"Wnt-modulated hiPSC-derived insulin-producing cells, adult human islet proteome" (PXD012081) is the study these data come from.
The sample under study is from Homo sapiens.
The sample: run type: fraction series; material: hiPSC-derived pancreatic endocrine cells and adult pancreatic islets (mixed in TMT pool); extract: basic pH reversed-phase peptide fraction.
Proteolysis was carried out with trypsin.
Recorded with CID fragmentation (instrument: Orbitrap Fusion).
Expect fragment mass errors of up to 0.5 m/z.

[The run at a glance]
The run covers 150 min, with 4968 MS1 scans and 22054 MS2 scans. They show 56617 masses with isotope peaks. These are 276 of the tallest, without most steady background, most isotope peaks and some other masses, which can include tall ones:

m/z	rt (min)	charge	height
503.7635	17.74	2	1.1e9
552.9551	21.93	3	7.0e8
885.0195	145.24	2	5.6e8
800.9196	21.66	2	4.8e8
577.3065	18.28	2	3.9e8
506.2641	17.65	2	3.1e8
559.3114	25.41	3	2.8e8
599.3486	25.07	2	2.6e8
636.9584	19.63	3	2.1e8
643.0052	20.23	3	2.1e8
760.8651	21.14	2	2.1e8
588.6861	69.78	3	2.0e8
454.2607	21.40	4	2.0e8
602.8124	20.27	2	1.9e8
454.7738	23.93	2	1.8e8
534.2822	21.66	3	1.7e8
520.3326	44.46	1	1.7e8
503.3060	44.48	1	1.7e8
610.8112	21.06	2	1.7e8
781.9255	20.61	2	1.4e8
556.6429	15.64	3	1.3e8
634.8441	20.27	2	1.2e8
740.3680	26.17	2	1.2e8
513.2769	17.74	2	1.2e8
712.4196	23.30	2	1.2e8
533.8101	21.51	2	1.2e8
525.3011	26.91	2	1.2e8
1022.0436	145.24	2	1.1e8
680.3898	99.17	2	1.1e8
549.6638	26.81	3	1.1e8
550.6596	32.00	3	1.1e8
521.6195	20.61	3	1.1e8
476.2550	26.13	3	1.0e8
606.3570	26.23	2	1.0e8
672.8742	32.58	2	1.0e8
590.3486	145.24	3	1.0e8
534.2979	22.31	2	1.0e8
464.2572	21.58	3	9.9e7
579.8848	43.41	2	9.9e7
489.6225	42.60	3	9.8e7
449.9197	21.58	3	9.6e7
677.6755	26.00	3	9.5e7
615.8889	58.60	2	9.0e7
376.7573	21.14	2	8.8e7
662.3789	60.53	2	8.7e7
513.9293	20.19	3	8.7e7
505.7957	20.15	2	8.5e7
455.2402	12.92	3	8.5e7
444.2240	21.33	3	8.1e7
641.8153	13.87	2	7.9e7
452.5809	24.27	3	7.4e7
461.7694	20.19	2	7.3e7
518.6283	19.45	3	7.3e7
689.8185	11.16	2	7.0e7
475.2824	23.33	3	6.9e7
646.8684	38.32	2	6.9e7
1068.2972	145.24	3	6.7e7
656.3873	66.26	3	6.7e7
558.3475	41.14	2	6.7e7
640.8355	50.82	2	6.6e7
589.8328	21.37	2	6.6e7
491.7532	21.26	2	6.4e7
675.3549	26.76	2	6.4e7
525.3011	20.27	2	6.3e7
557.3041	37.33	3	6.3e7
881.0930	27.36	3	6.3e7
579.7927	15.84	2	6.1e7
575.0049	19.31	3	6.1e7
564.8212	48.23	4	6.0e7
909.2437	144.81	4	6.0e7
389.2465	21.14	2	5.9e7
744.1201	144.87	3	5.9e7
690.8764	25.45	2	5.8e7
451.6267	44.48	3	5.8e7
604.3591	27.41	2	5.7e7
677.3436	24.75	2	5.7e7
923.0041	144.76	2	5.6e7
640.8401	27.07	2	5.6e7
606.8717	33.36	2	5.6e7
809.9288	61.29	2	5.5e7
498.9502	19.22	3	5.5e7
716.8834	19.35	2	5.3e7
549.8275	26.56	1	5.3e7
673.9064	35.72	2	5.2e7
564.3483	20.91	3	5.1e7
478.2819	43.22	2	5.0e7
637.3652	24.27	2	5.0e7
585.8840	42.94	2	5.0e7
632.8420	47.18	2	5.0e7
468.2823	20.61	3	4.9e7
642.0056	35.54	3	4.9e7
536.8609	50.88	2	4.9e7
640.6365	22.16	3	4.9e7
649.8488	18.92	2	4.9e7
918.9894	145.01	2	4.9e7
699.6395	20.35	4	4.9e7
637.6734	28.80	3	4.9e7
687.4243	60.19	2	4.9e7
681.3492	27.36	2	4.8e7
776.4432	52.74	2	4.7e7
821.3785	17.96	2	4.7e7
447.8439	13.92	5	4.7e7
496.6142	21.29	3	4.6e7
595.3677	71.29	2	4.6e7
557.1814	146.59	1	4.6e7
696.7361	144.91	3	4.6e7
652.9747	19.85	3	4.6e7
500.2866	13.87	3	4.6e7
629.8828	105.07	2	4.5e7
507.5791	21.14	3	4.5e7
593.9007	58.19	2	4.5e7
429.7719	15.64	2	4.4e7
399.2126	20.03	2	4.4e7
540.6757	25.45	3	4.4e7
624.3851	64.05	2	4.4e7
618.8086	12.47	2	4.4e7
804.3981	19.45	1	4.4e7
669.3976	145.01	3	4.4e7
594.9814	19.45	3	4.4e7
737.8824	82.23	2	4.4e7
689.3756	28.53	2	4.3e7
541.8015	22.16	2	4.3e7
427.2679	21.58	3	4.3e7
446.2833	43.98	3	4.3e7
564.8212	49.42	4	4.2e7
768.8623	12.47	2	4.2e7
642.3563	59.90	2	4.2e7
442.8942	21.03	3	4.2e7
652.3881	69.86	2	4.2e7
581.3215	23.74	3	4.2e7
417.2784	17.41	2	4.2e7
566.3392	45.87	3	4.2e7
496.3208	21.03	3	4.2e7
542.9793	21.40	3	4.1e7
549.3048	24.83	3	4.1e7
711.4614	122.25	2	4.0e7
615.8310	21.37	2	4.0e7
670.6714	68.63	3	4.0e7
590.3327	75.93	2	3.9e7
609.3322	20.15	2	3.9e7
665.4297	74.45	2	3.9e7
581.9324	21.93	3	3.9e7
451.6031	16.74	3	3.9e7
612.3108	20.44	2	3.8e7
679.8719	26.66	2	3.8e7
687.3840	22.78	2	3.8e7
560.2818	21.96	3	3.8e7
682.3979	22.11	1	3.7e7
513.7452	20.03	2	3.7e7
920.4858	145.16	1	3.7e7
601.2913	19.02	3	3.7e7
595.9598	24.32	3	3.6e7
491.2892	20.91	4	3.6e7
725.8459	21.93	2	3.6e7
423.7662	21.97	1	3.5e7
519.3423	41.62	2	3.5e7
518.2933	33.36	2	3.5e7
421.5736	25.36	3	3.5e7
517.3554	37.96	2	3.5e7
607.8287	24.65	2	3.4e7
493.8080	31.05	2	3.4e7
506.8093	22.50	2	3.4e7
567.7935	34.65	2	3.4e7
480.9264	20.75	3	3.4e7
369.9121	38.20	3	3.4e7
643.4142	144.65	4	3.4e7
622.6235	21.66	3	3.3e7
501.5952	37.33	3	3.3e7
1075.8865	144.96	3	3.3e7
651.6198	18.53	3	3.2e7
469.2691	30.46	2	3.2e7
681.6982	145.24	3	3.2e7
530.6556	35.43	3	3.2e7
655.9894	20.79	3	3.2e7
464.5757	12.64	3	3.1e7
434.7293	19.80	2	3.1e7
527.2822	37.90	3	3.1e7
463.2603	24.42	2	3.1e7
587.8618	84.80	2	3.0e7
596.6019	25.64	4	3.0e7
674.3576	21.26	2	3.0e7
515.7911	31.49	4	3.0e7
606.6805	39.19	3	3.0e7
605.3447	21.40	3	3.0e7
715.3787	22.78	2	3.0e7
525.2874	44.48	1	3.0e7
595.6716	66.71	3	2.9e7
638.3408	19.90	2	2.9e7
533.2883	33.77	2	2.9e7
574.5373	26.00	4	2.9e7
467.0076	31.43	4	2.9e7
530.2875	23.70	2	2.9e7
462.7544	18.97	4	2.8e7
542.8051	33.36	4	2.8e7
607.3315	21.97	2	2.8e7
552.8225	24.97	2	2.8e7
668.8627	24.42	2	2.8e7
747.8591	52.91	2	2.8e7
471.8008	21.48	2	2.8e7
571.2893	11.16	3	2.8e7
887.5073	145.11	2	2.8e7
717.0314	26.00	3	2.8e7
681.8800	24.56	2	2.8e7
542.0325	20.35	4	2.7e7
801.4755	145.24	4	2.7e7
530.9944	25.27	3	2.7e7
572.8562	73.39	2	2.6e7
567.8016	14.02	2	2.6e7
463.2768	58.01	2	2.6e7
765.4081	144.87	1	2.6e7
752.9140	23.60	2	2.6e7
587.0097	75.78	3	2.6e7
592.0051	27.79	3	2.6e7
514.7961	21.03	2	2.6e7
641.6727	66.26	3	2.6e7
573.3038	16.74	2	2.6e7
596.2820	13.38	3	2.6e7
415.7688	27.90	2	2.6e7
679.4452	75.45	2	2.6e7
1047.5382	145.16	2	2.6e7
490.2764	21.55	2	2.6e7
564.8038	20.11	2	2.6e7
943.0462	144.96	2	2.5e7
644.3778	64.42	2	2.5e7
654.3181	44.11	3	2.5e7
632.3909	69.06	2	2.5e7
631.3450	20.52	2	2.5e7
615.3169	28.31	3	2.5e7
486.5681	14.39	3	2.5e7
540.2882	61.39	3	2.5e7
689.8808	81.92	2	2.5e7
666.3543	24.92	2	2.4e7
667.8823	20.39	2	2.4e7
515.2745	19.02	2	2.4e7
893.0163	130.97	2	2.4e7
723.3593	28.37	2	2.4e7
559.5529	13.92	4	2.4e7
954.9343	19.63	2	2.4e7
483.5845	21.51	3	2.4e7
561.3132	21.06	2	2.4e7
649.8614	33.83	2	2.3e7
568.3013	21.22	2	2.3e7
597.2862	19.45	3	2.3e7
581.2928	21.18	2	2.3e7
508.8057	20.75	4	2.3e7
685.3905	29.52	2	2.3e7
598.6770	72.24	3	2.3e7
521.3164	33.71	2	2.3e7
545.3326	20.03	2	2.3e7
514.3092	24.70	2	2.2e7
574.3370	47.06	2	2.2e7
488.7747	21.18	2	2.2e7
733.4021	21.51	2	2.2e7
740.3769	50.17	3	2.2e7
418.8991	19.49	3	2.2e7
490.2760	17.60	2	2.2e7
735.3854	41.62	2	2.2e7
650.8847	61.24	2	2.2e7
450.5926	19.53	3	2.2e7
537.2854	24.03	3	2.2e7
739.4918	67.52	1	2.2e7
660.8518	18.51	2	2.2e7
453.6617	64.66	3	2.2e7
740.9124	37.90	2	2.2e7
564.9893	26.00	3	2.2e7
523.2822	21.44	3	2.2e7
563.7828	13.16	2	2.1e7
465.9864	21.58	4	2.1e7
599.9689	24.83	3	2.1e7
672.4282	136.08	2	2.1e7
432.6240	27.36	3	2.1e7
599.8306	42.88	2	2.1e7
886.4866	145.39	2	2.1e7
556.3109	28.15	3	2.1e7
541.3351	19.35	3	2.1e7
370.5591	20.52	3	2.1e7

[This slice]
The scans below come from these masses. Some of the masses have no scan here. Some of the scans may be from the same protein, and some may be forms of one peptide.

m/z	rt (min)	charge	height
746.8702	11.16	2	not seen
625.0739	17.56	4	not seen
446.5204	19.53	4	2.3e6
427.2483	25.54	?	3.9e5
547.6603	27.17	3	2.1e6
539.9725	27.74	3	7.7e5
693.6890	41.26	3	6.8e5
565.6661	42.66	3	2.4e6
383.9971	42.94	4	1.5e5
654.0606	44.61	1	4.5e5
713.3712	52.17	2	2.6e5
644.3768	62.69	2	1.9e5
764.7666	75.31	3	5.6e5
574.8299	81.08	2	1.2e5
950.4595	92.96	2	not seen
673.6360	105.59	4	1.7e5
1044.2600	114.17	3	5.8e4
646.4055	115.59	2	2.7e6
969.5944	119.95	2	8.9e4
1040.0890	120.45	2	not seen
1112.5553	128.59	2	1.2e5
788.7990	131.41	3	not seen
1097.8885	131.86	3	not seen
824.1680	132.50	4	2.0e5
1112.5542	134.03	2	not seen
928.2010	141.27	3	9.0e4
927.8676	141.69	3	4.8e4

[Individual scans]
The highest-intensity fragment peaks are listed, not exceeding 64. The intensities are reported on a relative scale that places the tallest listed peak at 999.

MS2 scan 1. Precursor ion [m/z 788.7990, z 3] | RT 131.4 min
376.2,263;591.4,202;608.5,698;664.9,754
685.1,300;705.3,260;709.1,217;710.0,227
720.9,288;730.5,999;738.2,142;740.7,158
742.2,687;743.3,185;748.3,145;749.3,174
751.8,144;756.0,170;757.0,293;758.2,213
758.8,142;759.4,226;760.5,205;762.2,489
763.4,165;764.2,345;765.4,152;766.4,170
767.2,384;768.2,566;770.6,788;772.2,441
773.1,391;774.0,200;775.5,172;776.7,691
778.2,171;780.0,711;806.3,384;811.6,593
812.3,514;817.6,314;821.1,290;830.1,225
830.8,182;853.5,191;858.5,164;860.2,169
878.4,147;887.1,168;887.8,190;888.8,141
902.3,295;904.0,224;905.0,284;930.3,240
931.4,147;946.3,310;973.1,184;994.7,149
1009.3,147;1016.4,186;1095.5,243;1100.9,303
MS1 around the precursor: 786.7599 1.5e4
Assignments:
y(1) +K(+229.16) 376.2
y(3) +SQ 591.4
y(4) +N 705.3
y(5) +T 806.3
b(7)(2+) 608.5
b(8)(2+) +L 664.9
b(9)(2+) +M 730.5
b(10)(2+) +V 780.0
b(11)(2+) +T 830.8
b(12)(2+) +N 887.8
a(3) 759.4
Likeliest peptide: (+229.16)-K(+229.16)AETVLDLMVTNSQK(+229.16), 99%
From: Ankyrin repeat and SOCS box protein 6 (ASB6, Q9NWX5)

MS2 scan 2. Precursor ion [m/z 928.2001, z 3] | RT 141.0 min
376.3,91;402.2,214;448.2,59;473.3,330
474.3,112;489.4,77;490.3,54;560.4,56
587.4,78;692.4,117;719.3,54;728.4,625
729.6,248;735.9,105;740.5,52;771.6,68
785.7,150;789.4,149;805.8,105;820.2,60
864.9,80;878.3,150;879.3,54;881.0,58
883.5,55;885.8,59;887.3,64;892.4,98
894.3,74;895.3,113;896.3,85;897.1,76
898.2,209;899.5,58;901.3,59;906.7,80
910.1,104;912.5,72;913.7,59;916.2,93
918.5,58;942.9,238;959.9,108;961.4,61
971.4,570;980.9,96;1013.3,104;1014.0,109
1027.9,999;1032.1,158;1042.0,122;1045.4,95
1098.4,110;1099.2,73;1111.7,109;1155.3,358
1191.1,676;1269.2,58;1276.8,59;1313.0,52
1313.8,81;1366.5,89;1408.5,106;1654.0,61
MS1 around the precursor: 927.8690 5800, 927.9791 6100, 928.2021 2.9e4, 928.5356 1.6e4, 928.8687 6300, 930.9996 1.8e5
Assignments:
y(1) +K(+229.16) 376.3
y(2) +P 473.3
y(3) +S 560.4
y(5) +PA 728.4
y(15)(2+) 1032.1
y(18)(2+) +PGY 1191.1
b(2) +(+229.16)-GD 402.2
b(5) +PGY 719.3
b(7)(2+) +PK(+229.16) 587.4
b(9)(2+) +PI 692.4
b(10)(2+) +S 735.9
b(11)(2+) +V 785.7
b(12)(2+) +W 878.3
b(13)(2+) +Q 942.9
b(14)(2+) +G 971.4
b(15)(2+) +I 1027.9
b(17)(2+) +PA 1111.7
b(18)(2+) +S 1155.3
y(2) 13C 474.3
Likeliest peptide: (+229.16)-GDPGYPK(+229.16)PISVWQGIPASPK(+229.16) isolated at M+1, 85% or another sequence or form, 15%
From: Matrix metalloproteinase-15 (MMP15, P51511)

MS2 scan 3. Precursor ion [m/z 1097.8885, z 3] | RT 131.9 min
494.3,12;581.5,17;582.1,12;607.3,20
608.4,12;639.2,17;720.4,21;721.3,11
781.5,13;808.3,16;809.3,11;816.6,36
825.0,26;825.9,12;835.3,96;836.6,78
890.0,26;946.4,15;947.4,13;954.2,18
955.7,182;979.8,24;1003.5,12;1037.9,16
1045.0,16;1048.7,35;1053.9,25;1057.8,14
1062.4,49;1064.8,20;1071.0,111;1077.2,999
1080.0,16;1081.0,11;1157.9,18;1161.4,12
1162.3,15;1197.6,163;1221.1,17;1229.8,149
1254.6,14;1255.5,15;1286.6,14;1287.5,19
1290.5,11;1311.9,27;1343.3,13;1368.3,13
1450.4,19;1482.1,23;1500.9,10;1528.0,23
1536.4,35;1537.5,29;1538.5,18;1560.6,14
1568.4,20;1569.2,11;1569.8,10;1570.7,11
Assignments:
y(13)(2+) 825.0
y(17)(2+) 1077.2
b(3) +(+229.16)-TYL 607.3
b(4) +L 720.4
b(5) +D 835.3
b(4) 13C 721.3
Likeliest peptide: (+229.16)-TYLLDGSC(+57.02)M(+15.99)VEESGTLESQLEATK(+229.16)R, 99%
From: Spectrin alpha chain, non-erythrocytic 1 (SPTAN1, Q13813)

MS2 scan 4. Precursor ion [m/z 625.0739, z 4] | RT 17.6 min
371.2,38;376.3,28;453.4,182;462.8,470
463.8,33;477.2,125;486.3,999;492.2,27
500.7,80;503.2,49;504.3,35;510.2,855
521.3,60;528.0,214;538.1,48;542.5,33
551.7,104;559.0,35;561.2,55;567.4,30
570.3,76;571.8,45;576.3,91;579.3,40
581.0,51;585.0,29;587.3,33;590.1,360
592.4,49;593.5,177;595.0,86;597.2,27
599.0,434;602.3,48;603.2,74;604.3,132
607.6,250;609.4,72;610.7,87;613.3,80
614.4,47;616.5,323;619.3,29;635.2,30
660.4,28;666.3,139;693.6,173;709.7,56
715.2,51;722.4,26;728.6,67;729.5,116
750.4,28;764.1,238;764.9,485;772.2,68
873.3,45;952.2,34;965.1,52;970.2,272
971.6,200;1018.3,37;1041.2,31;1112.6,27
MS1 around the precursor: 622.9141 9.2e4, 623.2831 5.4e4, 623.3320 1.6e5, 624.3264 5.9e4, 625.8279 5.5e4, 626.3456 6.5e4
Assignments:
y(6) 715.2
y(7) +G 772.2
y(8) +T 873.3
y(9) +P 970.2
y(10) +A 1041.2
y(14)(2+) 722.4
y(17)(3+) +RPN 604.3
b(3) +(+229.16)-GSE 503.2
b(4) +S 590.1
b(8)(2+) 528.0
b(9)(2+) +P 576.3
b(11)(2+) +PH 693.6
b(11)(3+) 462.8
b(12)(3+) +A 486.3
b(13)(2+) +A 764.1
b(13)(3+) 510.2
b(16)(3+) +PTG 595.0
Likeliest peptide: (+229.16)-GSESPRPNPPHAAPTGSQEPVR, 99%
From: TBC1 domain family member 1 (TBC1D1, Q86TI0)

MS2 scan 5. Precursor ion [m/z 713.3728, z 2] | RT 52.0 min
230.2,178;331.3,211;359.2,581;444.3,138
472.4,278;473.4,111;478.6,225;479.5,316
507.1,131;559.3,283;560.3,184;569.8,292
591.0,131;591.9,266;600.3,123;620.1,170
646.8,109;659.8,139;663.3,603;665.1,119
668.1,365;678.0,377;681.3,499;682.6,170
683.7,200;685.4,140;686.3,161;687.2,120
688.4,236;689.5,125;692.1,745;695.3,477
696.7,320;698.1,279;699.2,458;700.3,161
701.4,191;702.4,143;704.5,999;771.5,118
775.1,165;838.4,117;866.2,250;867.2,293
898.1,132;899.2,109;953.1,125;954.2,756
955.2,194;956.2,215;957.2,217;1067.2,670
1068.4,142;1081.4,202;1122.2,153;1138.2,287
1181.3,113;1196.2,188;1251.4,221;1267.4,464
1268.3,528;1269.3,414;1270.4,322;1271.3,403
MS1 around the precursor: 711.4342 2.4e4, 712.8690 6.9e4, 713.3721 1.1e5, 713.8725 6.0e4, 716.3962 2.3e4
Assignments:
y(7) 867.2
y(8) +S 954.2
y(9) +I 1067.2
b(1) +(+229.16)-E 359.2
b(2) +I 472.4
b(3) +S 559.3
b(5) +FC(+57.02) 866.2
b(7) +SQ 1081.4
b(9) +GI 1251.4
b(4)-18 688.4
a(2) 444.3
prec-18(2+) 704.5
b(2) 13C 473.4
b(4)-18 13C 689.5
y(8) 13C 955.2
y(9) 13C 1068.4
Likeliest peptide: (+229.16)-EISFC(+57.02)SQGIR, 99%
From: TBC1 domain family member 1 (TBC1D1, Q86TI0)

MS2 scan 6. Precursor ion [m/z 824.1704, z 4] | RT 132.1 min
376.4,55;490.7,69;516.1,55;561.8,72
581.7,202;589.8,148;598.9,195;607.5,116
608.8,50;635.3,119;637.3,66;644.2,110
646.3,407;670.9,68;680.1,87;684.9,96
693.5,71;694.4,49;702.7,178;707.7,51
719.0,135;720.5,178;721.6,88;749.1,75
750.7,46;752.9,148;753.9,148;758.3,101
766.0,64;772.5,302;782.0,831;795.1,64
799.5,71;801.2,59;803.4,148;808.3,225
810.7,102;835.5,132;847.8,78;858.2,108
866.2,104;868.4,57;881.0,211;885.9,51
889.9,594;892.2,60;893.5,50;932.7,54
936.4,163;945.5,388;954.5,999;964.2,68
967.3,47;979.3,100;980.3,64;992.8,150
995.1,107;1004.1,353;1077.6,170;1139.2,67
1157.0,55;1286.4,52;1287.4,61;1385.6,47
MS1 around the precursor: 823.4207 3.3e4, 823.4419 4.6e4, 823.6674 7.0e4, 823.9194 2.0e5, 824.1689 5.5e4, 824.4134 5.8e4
Assignments:
y(9)(2+) 646.3
y(12)(2+) +GTL 782.0
y(14)(2+) +ES 889.9
y(15)(2+) +E 954.5
y(16)(2+) +V 1004.1
y(17)(2+) +M(+15.99) 1077.6
y(17)(3+) 719.0
y(18)(3+) +C(+57.02) 772.5
y(19)(3+) +S 801.2
y(21)(2+) +DG 1287.4
b(3) +(+229.16)-TYL 607.5
b(4) +L 720.5
b(5) +D 835.5
b(10) 1385.6
b(13)(2+) +EES 866.2
y(14)-18(2+) 881.0
y(16)-18(2+) 995.1
b(4) 13C 721.6
Likeliest peptide: (+229.16)-TYLLDGSC(+57.02)M(+15.99)VEESGTLESQ(+0.98)LEATK(+229.16)R isolated at M+1, 75% or (+229.16)-TYLLDGSC(+57.02)M(+15.99)VEESGTLESQLEATK(+229.16)R isolated at M+2, 15%
From: Spectrin alpha chain, non-erythrocytic 1 (SPTAN1, Q13813)

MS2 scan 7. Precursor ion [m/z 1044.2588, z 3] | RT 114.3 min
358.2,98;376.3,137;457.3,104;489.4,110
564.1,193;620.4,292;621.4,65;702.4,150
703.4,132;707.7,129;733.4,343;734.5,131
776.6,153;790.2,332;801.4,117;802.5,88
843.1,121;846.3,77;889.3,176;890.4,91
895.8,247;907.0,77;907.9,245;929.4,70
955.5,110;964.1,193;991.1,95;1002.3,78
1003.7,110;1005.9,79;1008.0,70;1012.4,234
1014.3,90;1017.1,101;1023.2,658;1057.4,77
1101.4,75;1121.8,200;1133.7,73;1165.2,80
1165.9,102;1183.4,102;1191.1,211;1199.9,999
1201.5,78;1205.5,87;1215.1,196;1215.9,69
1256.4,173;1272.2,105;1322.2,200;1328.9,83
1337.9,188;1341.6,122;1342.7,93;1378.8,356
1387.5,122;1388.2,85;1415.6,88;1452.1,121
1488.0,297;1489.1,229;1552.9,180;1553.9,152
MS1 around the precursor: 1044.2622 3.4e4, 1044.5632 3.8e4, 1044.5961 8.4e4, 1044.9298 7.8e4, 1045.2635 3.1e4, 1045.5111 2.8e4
Assignments:
y(1) +K(+229.16) 376.3
y(12) 1552.9
y(13)(2+) +K(+229.16) 955.5
y(17)(2+) 1199.9
y(18)(2+) +I 1256.4
y(19)(2+) +Y 1337.9
y(20)(2+) +V 1387.5
b(1) +(+229.16)-Q 358.2
b(2) +V 457.3
b(3) +Y 620.4
b(4) +I 733.4
b(9)(2+) 790.2
b(11)(2+) +PN 895.8
b(15)(2+) 1121.8
b(16)(2+) +S 1165.2
b(17)(2+) +V 1215.1
b(18)(2+) +N 1272.2
y(14)-18(2+) 1003.7
b(19)(2+) or y(19)-18(2+) 1328.9
b(3) 13C 621.4
b(4) 13C 734.5
y(12) 13C 1553.9
Likeliest peptide: (+229.16)-QVYIPNYNK(+229.16)PNPNQISVNNVK(+229.16), 99%
From: Metastasis-associated protein MTA1 (MTA1, Q13330)

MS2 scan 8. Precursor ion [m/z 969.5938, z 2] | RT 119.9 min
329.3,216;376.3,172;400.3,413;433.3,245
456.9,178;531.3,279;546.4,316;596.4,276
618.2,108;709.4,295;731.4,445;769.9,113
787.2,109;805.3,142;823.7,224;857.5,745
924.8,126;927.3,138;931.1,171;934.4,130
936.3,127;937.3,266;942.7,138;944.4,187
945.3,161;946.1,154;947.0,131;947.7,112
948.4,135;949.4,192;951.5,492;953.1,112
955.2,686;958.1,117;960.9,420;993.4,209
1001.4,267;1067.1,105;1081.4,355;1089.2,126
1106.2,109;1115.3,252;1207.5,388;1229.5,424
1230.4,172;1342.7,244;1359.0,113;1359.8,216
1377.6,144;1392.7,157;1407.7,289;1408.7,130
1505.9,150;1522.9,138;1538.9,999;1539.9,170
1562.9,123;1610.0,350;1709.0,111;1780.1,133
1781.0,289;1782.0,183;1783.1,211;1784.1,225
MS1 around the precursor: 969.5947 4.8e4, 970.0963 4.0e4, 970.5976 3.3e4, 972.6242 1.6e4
Assignments:
y(1) +K(+229.16) 376.3
y(2) +G 433.3
y(3) +L 546.4
y(6) +PTI 857.5
y(7) +S 944.4
y(8) +G 1001.4
y(10) +NN 1229.5
y(11) +I 1342.7
y(13) +PV 1538.9
y(13)(2+) 769.9
y(14) +A 1610.0
b(1) +(+229.16)-V 329.3
b(2) +A 400.3
b(4) +PV 596.4
b(5) +I 709.4
b(6) +N 823.7
b(9) +NGS 1081.4
b(12) +PTI 1392.7
b(13) +L 1505.9
b(14) +G 1562.9
b(6)-18 or y(14)(2+) 805.3
prec-18(2+) 960.9
y(10) 13C 1230.4
y(13) 13C 1539.9
Likeliest peptide: (+229.16)-VAPVINNGSPTILGK(+229.16), 99%
From: Metastasis-associated protein MTA1 (MTA1, Q13330)

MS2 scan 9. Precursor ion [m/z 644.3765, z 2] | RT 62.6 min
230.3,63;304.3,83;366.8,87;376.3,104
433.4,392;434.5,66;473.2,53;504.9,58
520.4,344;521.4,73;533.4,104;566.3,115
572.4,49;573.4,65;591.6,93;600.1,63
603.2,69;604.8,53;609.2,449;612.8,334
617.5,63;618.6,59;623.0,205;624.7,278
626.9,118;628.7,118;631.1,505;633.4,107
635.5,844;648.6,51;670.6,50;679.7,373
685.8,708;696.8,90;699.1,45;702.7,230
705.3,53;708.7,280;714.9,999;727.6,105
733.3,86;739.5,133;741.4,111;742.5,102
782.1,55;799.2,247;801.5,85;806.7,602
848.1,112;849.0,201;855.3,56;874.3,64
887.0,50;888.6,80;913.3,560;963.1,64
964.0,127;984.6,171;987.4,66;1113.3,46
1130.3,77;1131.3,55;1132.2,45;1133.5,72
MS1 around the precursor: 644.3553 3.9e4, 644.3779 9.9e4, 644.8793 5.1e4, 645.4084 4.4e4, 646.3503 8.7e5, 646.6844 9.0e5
Assignments:
y(2) +ER 304.3
y(3) +E 433.4
b(4) 572.4
b(5) +L 685.8
b(8) +GLE 984.6
prec-18(2+) 635.5
y(3) 13C 434.5
Likeliest peptide: (+229.16)-ALGTLGLEER, 99%
From: Acidic amino acid decarboxylase GADL1 (GADL1, Q6ZQY3)

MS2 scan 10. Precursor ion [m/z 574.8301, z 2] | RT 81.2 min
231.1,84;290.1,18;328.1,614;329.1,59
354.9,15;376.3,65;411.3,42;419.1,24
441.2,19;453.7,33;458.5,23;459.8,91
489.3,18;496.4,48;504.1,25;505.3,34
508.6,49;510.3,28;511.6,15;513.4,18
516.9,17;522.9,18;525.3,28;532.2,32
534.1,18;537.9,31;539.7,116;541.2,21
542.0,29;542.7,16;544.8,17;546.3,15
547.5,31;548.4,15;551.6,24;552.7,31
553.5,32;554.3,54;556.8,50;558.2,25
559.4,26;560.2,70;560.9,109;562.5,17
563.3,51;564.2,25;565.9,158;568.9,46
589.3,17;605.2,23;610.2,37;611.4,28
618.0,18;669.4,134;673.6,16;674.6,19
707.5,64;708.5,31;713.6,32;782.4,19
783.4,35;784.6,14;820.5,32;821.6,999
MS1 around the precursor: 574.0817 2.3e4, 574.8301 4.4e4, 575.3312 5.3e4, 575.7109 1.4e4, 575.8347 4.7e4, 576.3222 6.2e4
Assignments:
y(2) +PD 231.1
y(3) +P 328.1
y(5) +LL 554.3
y(6) +D 669.4
b(5) 821.6
b(6)(2+) +P 459.8
prec-18(2+) 565.9
Likeliest peptide: (+229.16)-LHDLLPPD, 99%
From: CTD small phosphatase-like protein 2 (CTDSPL2, Q05D32)

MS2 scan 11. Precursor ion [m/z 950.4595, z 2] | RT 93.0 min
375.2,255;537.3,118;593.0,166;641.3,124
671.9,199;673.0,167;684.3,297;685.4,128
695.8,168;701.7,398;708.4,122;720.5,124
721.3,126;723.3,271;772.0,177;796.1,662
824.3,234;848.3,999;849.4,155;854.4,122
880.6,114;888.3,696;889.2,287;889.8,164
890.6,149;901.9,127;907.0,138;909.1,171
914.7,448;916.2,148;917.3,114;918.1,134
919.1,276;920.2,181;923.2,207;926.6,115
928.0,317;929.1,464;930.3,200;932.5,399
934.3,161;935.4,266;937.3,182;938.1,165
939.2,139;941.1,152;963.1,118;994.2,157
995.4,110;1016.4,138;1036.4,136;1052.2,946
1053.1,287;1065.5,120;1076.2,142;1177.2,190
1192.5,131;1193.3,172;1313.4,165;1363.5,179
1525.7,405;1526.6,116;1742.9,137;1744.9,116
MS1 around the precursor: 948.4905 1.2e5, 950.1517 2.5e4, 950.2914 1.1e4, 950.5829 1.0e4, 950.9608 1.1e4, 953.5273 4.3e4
Assignments:
y(3) +ISR 375.2
y(7) 848.3
y(8) +D 963.1
y(9) +I 1076.2
y(11) +WT 1363.5
b(3) +(+229.16)-GSY 537.3
b(4) +W 723.3
b(5) +T 824.3
b(6) +I 937.3
b(7) +D 1052.2
b(9) +TC(+57.02) 1313.4
b(11) +PD 1525.7
y(7) 13C 849.4
b(7) 13C 1053.1
Likeliest peptide: (+229.16)-GSYWTIDTC(+57.02)PDISR, 99%
From: Forkhead box protein J2 (FOXJ2, Q9P0K8)

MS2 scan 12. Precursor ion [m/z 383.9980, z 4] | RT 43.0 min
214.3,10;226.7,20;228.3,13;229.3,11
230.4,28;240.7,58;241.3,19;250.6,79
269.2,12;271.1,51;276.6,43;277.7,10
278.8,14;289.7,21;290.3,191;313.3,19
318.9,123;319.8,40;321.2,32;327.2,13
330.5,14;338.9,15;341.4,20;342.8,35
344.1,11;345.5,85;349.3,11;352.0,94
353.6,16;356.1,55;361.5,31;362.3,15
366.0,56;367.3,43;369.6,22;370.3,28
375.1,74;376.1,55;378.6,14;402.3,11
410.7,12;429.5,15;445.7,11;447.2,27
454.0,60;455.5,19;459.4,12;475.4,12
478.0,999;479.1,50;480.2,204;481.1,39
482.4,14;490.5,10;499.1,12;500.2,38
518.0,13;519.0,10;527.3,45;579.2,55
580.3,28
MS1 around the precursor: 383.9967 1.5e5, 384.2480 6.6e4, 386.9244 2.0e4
Assignments:
y(4) 500.2
y(4)(2+) 250.6
y(6)(2+) +PK(+229.16) 478.0
y(6)(3+) 318.9
y(7)(2+) +V 527.3
y(7)(3+) 352.0
b(2) +(+229.16)-IH 480.2
b(3) +V 579.2
b(3)(2+) 290.3
b(5)(3+) +PK(+229.16) 345.5
b(2) 13C 481.1
Likeliest peptide: (+229.16)-IHVPK(+229.16)PLDR, 99%
From: Protein O-glucosyltransferase 3 (POGLUT3, Q7Z4H8)

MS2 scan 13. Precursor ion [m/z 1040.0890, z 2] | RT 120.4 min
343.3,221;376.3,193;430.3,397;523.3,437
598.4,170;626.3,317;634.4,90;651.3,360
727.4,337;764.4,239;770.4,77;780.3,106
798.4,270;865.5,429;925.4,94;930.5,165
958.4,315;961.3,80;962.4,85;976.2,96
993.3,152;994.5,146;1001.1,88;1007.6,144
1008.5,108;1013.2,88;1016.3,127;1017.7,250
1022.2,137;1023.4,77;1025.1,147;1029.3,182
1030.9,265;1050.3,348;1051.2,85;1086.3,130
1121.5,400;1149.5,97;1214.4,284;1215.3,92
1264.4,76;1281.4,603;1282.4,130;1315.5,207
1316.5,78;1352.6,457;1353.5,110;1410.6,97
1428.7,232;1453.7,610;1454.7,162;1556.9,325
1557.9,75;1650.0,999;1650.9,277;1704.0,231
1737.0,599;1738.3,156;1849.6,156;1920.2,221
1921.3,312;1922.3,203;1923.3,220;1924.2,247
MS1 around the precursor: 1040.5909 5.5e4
Assignments:
y(1) +K(+229.16) 376.3
y(2) +F 523.3
y(3) +Q 651.3
y(4) +L 764.4
y(5) +T 865.5
y(6) +Q 993.3
y(7) +G 1050.3
y(8) +A 1121.5
y(9) +C(+57.02) 1281.4
y(10) +A 1352.6
y(11) +T 1453.7
y(13) +PV 1650.0
y(14) +S 1737.0
b(1) +(+229.16)-L 343.3
b(2) +S 430.3
b(4) +PV 626.3
b(5) +T 727.4
b(6) +A 798.4
b(7) +C(+57.02) 958.4
b(8) +A 1029.3
b(9) +G 1086.3
b(10) +Q 1214.4
b(11) +T 1315.5
b(12) +L 1428.7
b(13) +Q 1556.9
b(14) +F 1704.0
y(3)-17 634.4
y(9)-17 1264.4
b(6)-18 780.3
b(12)-18 1410.6
a(4) 598.4
a(6) 770.4
a(7) 930.5
prec-18(2+) 1030.9
y(7) 13C 1051.2
b(10) 13C 1215.3
y(9) 13C 1282.4
b(11) 13C 1316.5
y(10) 13C 1353.5
y(11) 13C 1454.7
b(13) 13C 1557.9
y(13) 13C 1650.9
Likeliest peptide: (+229.16)-LSPVTAC(+57.02)AGQTLQFK(+229.16), 99%
From: NHL repeat-containing protein 2 (NHLRC2, Q8NBF2)

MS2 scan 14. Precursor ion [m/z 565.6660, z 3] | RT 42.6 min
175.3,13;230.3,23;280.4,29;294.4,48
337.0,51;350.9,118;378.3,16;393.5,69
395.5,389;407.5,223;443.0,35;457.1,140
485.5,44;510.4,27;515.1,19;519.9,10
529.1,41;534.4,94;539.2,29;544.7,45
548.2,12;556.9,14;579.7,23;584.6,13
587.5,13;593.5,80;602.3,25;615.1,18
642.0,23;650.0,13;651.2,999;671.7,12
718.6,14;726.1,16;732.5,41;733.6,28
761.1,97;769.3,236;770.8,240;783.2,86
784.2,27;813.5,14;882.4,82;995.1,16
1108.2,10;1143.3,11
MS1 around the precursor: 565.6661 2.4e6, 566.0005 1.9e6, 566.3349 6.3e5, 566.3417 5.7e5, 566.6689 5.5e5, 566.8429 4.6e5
Assignments:
y(3) +YGR 395.5
y(4) +D 510.4
y(7) +GSE 783.2
y(8) +V 882.4
b(1)(2+) +(+229.16)-K(+229.16) 294.4
b(2)(2+) +L 350.9
b(3)(2+) +L 407.5
b(4)(2+) +V 457.1
b(5)(2+) +G 485.5
b(6)(2+) +S 529.1
b(7)(2+) +E 593.5
b(8)(2+) +D 651.2
b(9)(2+) +Y 732.5
b(10)(2+) +G 761.1
b(8)-18(2+) 642.0
y(7) 13C 784.2
Likeliest peptide: (+229.16)-K(+229.16)LLVGSEDYGR, 99%
From: Spectrin alpha chain, non-erythrocytic 1 (SPTAN1, Q13813)

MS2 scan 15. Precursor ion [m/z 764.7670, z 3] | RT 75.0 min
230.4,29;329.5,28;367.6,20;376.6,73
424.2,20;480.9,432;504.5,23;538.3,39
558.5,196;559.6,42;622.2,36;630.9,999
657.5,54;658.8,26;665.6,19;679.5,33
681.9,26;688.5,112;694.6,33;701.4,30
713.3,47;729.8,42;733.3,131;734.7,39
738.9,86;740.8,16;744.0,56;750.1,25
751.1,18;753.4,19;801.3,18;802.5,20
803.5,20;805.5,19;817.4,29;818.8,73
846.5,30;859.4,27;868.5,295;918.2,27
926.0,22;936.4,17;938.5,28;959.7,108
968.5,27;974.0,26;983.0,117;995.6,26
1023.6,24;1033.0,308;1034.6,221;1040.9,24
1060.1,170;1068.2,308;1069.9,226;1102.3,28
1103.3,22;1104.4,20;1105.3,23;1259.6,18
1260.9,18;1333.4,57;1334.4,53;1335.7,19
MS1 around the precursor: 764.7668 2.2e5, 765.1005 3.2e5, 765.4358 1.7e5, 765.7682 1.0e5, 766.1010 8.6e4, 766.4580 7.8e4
Assignments:
y(2) +K(+229.16)K(+229.16) 733.3
y(3) +I 846.5
y(4) +L 959.7
y(9)(2+) 738.9
y(10)(2+) +C(+57.02) 818.8
y(11)(2+) +V 868.5
y(13)(2+) +ND 983.0
b(3) +(+229.16)-VND 558.5
b(4) +V 657.5
b(5) +C(+57.02) 817.4
b(6) +T 918.2
b(10) 1333.4
b(3) 13C 559.6
b(10) 13C 1334.4
Likeliest peptide: (+229.16)-VNDVC(+57.02)TN(+0.98)GQDLIK(+229.16)K(+229.16), 70% or (+229.16)-VNDVC(+57.02)TNGQ(+0.98)DLIK(+229.16)K(+229.16), 25%
From: Spectrin alpha chain, non-erythrocytic 1 (SPTAN1, Q13813)

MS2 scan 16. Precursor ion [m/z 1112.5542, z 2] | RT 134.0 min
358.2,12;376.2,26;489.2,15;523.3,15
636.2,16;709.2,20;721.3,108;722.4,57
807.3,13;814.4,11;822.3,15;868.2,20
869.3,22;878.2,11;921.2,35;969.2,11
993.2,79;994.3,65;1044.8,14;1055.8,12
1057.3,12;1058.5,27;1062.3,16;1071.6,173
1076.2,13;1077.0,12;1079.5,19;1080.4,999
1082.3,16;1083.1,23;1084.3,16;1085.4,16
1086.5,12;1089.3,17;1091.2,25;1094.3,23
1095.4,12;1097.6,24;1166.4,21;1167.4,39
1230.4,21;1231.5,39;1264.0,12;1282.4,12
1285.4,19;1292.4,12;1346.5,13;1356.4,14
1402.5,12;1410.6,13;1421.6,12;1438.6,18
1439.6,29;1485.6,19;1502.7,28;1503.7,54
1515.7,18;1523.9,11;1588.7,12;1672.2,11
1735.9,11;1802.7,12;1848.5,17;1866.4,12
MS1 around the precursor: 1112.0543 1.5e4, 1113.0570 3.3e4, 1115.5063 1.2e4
Assignments:
y(1) +K(+229.16) 376.2
y(4) +PTF 721.3
y(8) 1231.5
b(7) 993.2
b(11) 1503.7
y(4) 13C 722.4
Likeliest peptide: (+229.16)-QMFGNADM(+15.99)N(+0.98)TFPTFK(+229.16), 65% or (+229.16)-QMFGNADM(+15.99)NTFPTFK(+229.16) isolated at M+1, 25%
From: ATP synthase peripheral stalk subunit F6, mitochondrial (ATP5PF, P18859)

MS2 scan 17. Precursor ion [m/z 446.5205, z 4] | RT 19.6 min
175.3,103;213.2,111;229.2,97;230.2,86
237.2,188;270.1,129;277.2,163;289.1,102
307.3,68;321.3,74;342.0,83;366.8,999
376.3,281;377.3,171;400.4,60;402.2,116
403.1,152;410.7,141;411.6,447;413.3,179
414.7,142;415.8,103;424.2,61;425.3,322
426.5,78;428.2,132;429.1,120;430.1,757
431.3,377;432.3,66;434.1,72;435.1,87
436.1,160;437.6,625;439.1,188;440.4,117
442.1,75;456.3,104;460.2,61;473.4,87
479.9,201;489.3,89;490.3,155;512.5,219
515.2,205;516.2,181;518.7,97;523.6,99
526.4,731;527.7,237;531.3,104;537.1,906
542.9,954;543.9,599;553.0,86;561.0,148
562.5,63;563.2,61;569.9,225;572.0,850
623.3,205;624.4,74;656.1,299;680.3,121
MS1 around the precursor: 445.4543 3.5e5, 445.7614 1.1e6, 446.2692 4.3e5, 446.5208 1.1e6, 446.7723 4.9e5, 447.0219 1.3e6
Assignments:
y(1) +R 175.3
y(4)(2+) +SIK(+229.16) 366.8
y(6)(2+) +PE 479.9
y(7)(2+) +S 523.6
y(8)(2+) +P 572.0
y(10)(2+) +PA 656.1
y(10)(3+) 437.6
b(2) +(+229.16)-SR 473.4
b(2)(2+) 237.2
b(4)(2+) +PA 321.3
b(6)(2+) +PS 413.3
b(8)(2+) +PE 526.4
b(9)(2+) +S 569.9
b(11)(3+) +IK(+229.16) 537.1
b(2)-17 456.3
a(1) 289.1
prec-18(4+) 442.1
Likeliest peptide: (+229.16)-SRPAPSPESIK(+229.16)R, 99%
From: ATP-dependent RNA helicase DDX54 (DDX54, Q8TDD1)

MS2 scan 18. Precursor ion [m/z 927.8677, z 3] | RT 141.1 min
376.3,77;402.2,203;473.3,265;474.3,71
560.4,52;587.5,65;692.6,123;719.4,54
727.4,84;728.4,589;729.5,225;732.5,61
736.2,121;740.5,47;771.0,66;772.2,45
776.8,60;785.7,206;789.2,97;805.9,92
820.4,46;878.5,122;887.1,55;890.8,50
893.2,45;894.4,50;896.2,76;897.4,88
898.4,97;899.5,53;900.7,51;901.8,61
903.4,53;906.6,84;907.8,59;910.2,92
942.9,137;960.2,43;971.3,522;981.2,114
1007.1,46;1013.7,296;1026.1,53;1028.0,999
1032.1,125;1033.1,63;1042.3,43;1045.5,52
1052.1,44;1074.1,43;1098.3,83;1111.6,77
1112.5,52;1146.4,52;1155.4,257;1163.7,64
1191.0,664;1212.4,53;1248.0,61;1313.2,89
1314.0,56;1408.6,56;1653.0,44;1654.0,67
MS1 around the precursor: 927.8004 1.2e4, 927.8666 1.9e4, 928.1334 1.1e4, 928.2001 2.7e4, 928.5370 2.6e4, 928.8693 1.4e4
Assignments:
y(1) +K(+229.16) 376.3
y(2) +P 473.3
y(3) +S 560.4
y(5) +PA 728.4
y(7) +GI 898.4
y(15)(2+) 1032.1
y(18)(2+) +PGY 1191.0
b(2) +(+229.16)-GD 402.2
b(5) +PGY 719.4
b(7)(2+) +PK(+229.16) 587.5
b(9)(2+) +PI 692.6
b(10)(2+) +S 736.2
b(11)(2+) +V 785.7
b(12)(2+) +W 878.5
b(13)(2+) +Q 942.9
b(14)(2+) +G 971.3
b(15)(2+) +I 1028.0
b(17)(2+) +PA 1111.6
b(18)(2+) +S 1155.4
y(2) 13C 474.3
y(5) 13C 729.5
y(7) 13C 899.5
Likeliest peptide: (+229.16)-GDPGYPK(+229.16)PISVWQGIPASPK(+229.16), 99%
From: Matrix metalloproteinase-15 (MMP15, P51511)

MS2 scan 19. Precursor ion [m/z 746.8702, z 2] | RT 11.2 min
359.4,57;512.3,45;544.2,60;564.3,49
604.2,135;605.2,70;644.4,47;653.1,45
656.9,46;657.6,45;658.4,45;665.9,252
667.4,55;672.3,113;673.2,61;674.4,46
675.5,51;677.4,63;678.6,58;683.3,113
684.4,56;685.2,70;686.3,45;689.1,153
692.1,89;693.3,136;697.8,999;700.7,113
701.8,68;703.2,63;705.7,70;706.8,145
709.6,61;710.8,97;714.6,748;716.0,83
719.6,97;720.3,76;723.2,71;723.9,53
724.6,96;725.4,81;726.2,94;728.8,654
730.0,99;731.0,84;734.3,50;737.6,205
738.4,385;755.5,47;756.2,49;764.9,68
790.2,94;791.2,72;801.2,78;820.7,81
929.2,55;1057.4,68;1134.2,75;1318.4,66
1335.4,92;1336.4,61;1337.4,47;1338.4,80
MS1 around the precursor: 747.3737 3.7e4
Assignments:
y(4) 564.3
b(1) +(+229.16)-E 359.4
b(3) +AN 544.2
b(7) 1057.4
b(9) +FN 1318.4
prec-18(2+) 738.4
Likeliest peptide: (+229.16)-EANQ(+0.98)QQQFNR, 30% or (+229.16)-EANQQ(+0.98)QQFNR, 25% or (+229.16)-EANQQQ(+0.98)QFNR, 10% or (+229.16)-EAN(+0.98)QQQQFNR, 5% or another sequence or form, 30%
From: Spectrin alpha chain, non-erythrocytic 1 (SPTAN1, Q13813), if the peptide is right

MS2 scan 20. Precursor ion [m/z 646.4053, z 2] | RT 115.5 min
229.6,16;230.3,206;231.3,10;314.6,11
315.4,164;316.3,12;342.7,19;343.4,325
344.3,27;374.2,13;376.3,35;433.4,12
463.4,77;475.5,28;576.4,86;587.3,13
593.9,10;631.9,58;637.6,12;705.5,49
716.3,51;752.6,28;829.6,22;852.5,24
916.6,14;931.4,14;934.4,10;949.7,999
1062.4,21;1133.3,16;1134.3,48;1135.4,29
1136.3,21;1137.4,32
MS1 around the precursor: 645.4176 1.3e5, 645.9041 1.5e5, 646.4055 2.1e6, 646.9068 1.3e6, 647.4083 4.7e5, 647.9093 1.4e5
Assignments:
y(1) +K(+229.16) 376.3
y(2) +S 463.4
y(3) +I 576.4
y(4) +E 705.5
y(5) +F 852.5
y(6) +P 949.7
y(6)(2+) 475.5
b(1) +(+229.16)-I 343.4
b(5) 829.6
b(6) +S 916.6
a(1) 315.4
Likeliest peptide: (+229.16)-IPFEISK(+229.16), 99%
From: Beta-mannosidase (MANBA, O00462)

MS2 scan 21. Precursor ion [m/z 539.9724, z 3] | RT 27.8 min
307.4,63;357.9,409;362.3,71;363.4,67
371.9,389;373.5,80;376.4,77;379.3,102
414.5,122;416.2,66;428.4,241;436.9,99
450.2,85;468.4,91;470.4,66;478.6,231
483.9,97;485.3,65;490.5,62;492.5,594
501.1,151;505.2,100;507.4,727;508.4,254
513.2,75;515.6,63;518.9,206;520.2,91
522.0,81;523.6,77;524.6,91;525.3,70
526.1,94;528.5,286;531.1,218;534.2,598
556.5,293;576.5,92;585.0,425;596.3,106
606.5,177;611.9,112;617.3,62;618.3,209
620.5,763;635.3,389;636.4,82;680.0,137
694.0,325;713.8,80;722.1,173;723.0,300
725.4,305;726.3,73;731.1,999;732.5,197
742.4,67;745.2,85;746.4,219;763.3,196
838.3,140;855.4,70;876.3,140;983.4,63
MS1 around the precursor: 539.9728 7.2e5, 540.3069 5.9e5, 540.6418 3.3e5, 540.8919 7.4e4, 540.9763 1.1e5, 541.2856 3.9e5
Assignments:
y(3) +FGR 379.3
y(4) +A 450.2
y(5) +G 507.4
y(6) +Q 635.3
y(7) +Q 763.3
y(8) +L 876.3
b(2) +(+229.16)-RV 485.3
b(3)(2+) +Q 307.4
b(4) +E 742.4
b(4)(2+) 371.9
b(5) +L 855.4
b(5)(2+) 428.4
b(6)(2+) +Q 492.5
b(7)(2+) +Q 556.5
b(8)(2+) +G 585.0
b(9)(2+) +A 620.5
b(10)(2+) +F 694.0
b(2)-17 468.4
b(3)-17 596.3
b(4)-17 725.4
prec-18(3+) 534.2
y(5) 13C 508.4
y(6) 13C 636.4
b(4)-17 13C 726.3
Likeliest peptide: (+229.16)-RVQELQQGAFGR, 99%
From: ATP-dependent RNA helicase DDX54 (DDX54, Q8TDD1)

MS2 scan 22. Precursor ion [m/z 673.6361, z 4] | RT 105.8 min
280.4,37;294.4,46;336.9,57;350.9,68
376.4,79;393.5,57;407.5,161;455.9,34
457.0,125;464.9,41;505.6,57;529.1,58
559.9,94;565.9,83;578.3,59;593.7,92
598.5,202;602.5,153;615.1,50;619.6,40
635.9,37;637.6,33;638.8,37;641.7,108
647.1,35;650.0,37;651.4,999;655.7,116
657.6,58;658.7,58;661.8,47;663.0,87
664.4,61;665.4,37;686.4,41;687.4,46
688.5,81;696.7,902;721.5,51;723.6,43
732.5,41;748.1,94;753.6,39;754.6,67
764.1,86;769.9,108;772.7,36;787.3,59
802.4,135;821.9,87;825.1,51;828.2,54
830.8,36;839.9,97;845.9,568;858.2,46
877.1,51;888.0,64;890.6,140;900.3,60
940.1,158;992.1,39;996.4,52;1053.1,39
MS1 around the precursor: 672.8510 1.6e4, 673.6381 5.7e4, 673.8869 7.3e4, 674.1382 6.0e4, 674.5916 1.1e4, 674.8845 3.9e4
Against scan 14, this peptide measures about 996.54 Da heavier. Recurring here: that scan's b(3)(2+), b(4)(2+) and b(7)(2+).
Assignments:
y(6) 686.4
y(12)(2+) 696.7
y(16)(2+) 890.6
y(17)(2+) +V 940.1
y(19)(2+) +LL 1053.1
b(3)(2+) +(+229.16)-K(+229.16)LL 407.5
b(4)(2+) +V 457.0
b(7)(2+) +GSE 593.7
b(11)(3+) 559.9
b(17)(3+) 764.1
b(18)(3+) +N 802.4
b(19)(3+) +L 839.9
Likeliest peptide: (+229.16)-K(+229.16)LLVGSEDYGRDLTGVQNLR, 99%
From: Spectrin alpha chain, non-erythrocytic 1 (SPTAN1, Q13813)

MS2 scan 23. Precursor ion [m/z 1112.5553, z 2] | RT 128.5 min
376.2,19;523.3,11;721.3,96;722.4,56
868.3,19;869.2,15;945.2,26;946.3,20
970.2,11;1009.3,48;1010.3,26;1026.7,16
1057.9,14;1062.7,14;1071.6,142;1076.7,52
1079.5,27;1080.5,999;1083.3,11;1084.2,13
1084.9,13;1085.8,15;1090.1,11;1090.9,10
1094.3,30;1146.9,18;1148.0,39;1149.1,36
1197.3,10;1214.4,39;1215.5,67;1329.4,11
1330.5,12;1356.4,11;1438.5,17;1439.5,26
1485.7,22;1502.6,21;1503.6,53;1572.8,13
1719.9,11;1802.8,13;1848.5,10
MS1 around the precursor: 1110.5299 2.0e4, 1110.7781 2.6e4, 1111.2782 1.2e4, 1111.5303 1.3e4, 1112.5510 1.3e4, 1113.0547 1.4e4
Assignments:
y(2) +FK(+229.16) 523.3
y(4) +PT 721.3
y(8) 1214.4
b(7) 1009.3
b(11) 1502.6
b(11)-17 1485.7
y(4) 13C 722.4
b(7) 13C 1010.3
Likeliest peptide: (+229.16)-QM(+15.99)FGNADMNTFPTFK(+229.16) isolated at M+1, 70% or (+229.16)-QM(+15.99)FGNADMN(+0.98)TFPTFK(+229.16), 15% or another sequence or form, 15%
From: ATP synthase peripheral stalk subunit F6, mitochondrial (ATP5PF, P18859)

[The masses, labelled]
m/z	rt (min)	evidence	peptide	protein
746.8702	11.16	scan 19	(+229.16)-EANQ(+0.98)QQQFNR (only a guess)	SPTAN1, if the peptide is right
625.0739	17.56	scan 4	(+229.16)-GSESPRPNPPHAAPTGSQEPVR	TBC1D1
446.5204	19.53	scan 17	(+229.16)-SRPAPSPESIK(+229.16)R	DDX54
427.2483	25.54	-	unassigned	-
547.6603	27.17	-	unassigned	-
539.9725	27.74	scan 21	(+229.16)-RVQELQQGAFGR	DDX54
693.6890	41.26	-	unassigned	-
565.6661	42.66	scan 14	(+229.16)-K(+229.16)LLVGSEDYGR	SPTAN1
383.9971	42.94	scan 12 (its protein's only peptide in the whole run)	(+229.16)-IHVPK(+229.16)PLDR	POGLUT3 (rests on one peptide)
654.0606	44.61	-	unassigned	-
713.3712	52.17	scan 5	(+229.16)-EISFC(+57.02)SQGIR	TBC1D1
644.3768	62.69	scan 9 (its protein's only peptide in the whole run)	(+229.16)-ALGTLGLEER	GADL1 (rests on one peptide)
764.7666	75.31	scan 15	(+229.16)-VNDVC(+57.02)TN(+0.98)GQDLIK(+229.16)K(+229.16) (site uncertain)	SPTAN1
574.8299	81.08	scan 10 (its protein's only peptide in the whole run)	(+229.16)-LHDLLPPD	CTDSPL2 (rests on one peptide)
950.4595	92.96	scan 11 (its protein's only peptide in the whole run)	(+229.16)-GSYWTIDTC(+57.02)PDISR	FOXJ2 (rests on one peptide)
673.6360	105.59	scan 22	(+229.16)-K(+229.16)LLVGSEDYGRDLTGVQNLR	SPTAN1
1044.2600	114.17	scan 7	(+229.16)-QVYIPNYNK(+229.16)PNPNQISVNNVK(+229.16)	MTA1
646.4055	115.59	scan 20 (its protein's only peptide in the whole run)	(+229.16)-IPFEISK(+229.16)	MANBA (rests on one peptide)
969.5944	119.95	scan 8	(+229.16)-VAPVINNGSPTILGK(+229.16)	MTA1
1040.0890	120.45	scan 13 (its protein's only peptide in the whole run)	(+229.16)-LSPVTAC(+57.02)AGQTLQFK(+229.16)	NHLRC2 (rests on one peptide)
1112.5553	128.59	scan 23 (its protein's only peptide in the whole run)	(+229.16)-QM(+15.99)FGNADMNTFPTFK(+229.16) isolated at M+1 (uncertain)	ATP5PF (rests on one peptide)
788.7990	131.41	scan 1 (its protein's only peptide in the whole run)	(+229.16)-K(+229.16)AETVLDLMVTNSQK(+229.16)	ASB6 (rests on one peptide)
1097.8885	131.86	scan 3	(+229.16)-TYLLDGSC(+57.02)M(+15.99)VEESGTLESQLEATK(+229.16)R	SPTAN1
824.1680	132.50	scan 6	(+229.16)-TYLLDGSC(+57.02)M(+15.99)VEESGTLESQ(+0.98)LEATK(+229.16)R isolated at M+1 (uncertain)	SPTAN1
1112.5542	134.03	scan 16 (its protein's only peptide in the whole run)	(+229.16)-QMFGNADM(+15.99)N(+0.98)TFPTFK(+229.16) (uncertain)	ATP5PF (rests on one peptide)
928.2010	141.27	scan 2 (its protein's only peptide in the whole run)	(+229.16)-GDPGYPK(+229.16)PISVWQGIPASPK(+229.16) isolated at M+1	MMP15 (rests on one peptide)
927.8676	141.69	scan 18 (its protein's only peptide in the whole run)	(+229.16)-GDPGYPK(+229.16)PISVWQGIPASPK(+229.16)	MMP15 (rests on one peptide)

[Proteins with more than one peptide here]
- Scans 3, 6, 14, 15 and 22: 4 peptides of Spectrin alpha chain, non-erythrocytic 1 (SPTAN1, Q13813). These scans cover residues 1784-1803, 1926-1939 and 2226-2250 of its 2472 residues. Scan 19 may belong here too.
- Scans 4 and 5: 2 peptides of TBC1 domain family member 1 (TBC1D1, Q86TI0). These scans cover residues 208-229 and 318-327 of its 1168 residues.
- Scans 7 and 8: 2 peptides of Metastasis-associated protein MTA1 (MTA1, Q13330). These scans cover residues 353-373 and 568-582 of its 715 residues.
- Scans 17 and 21: 2 peptides of ATP-dependent RNA helicase DDX54 (DDX54, Q8TDD1). These scans cover residues 522-533 and 857-868 of its 881 residues.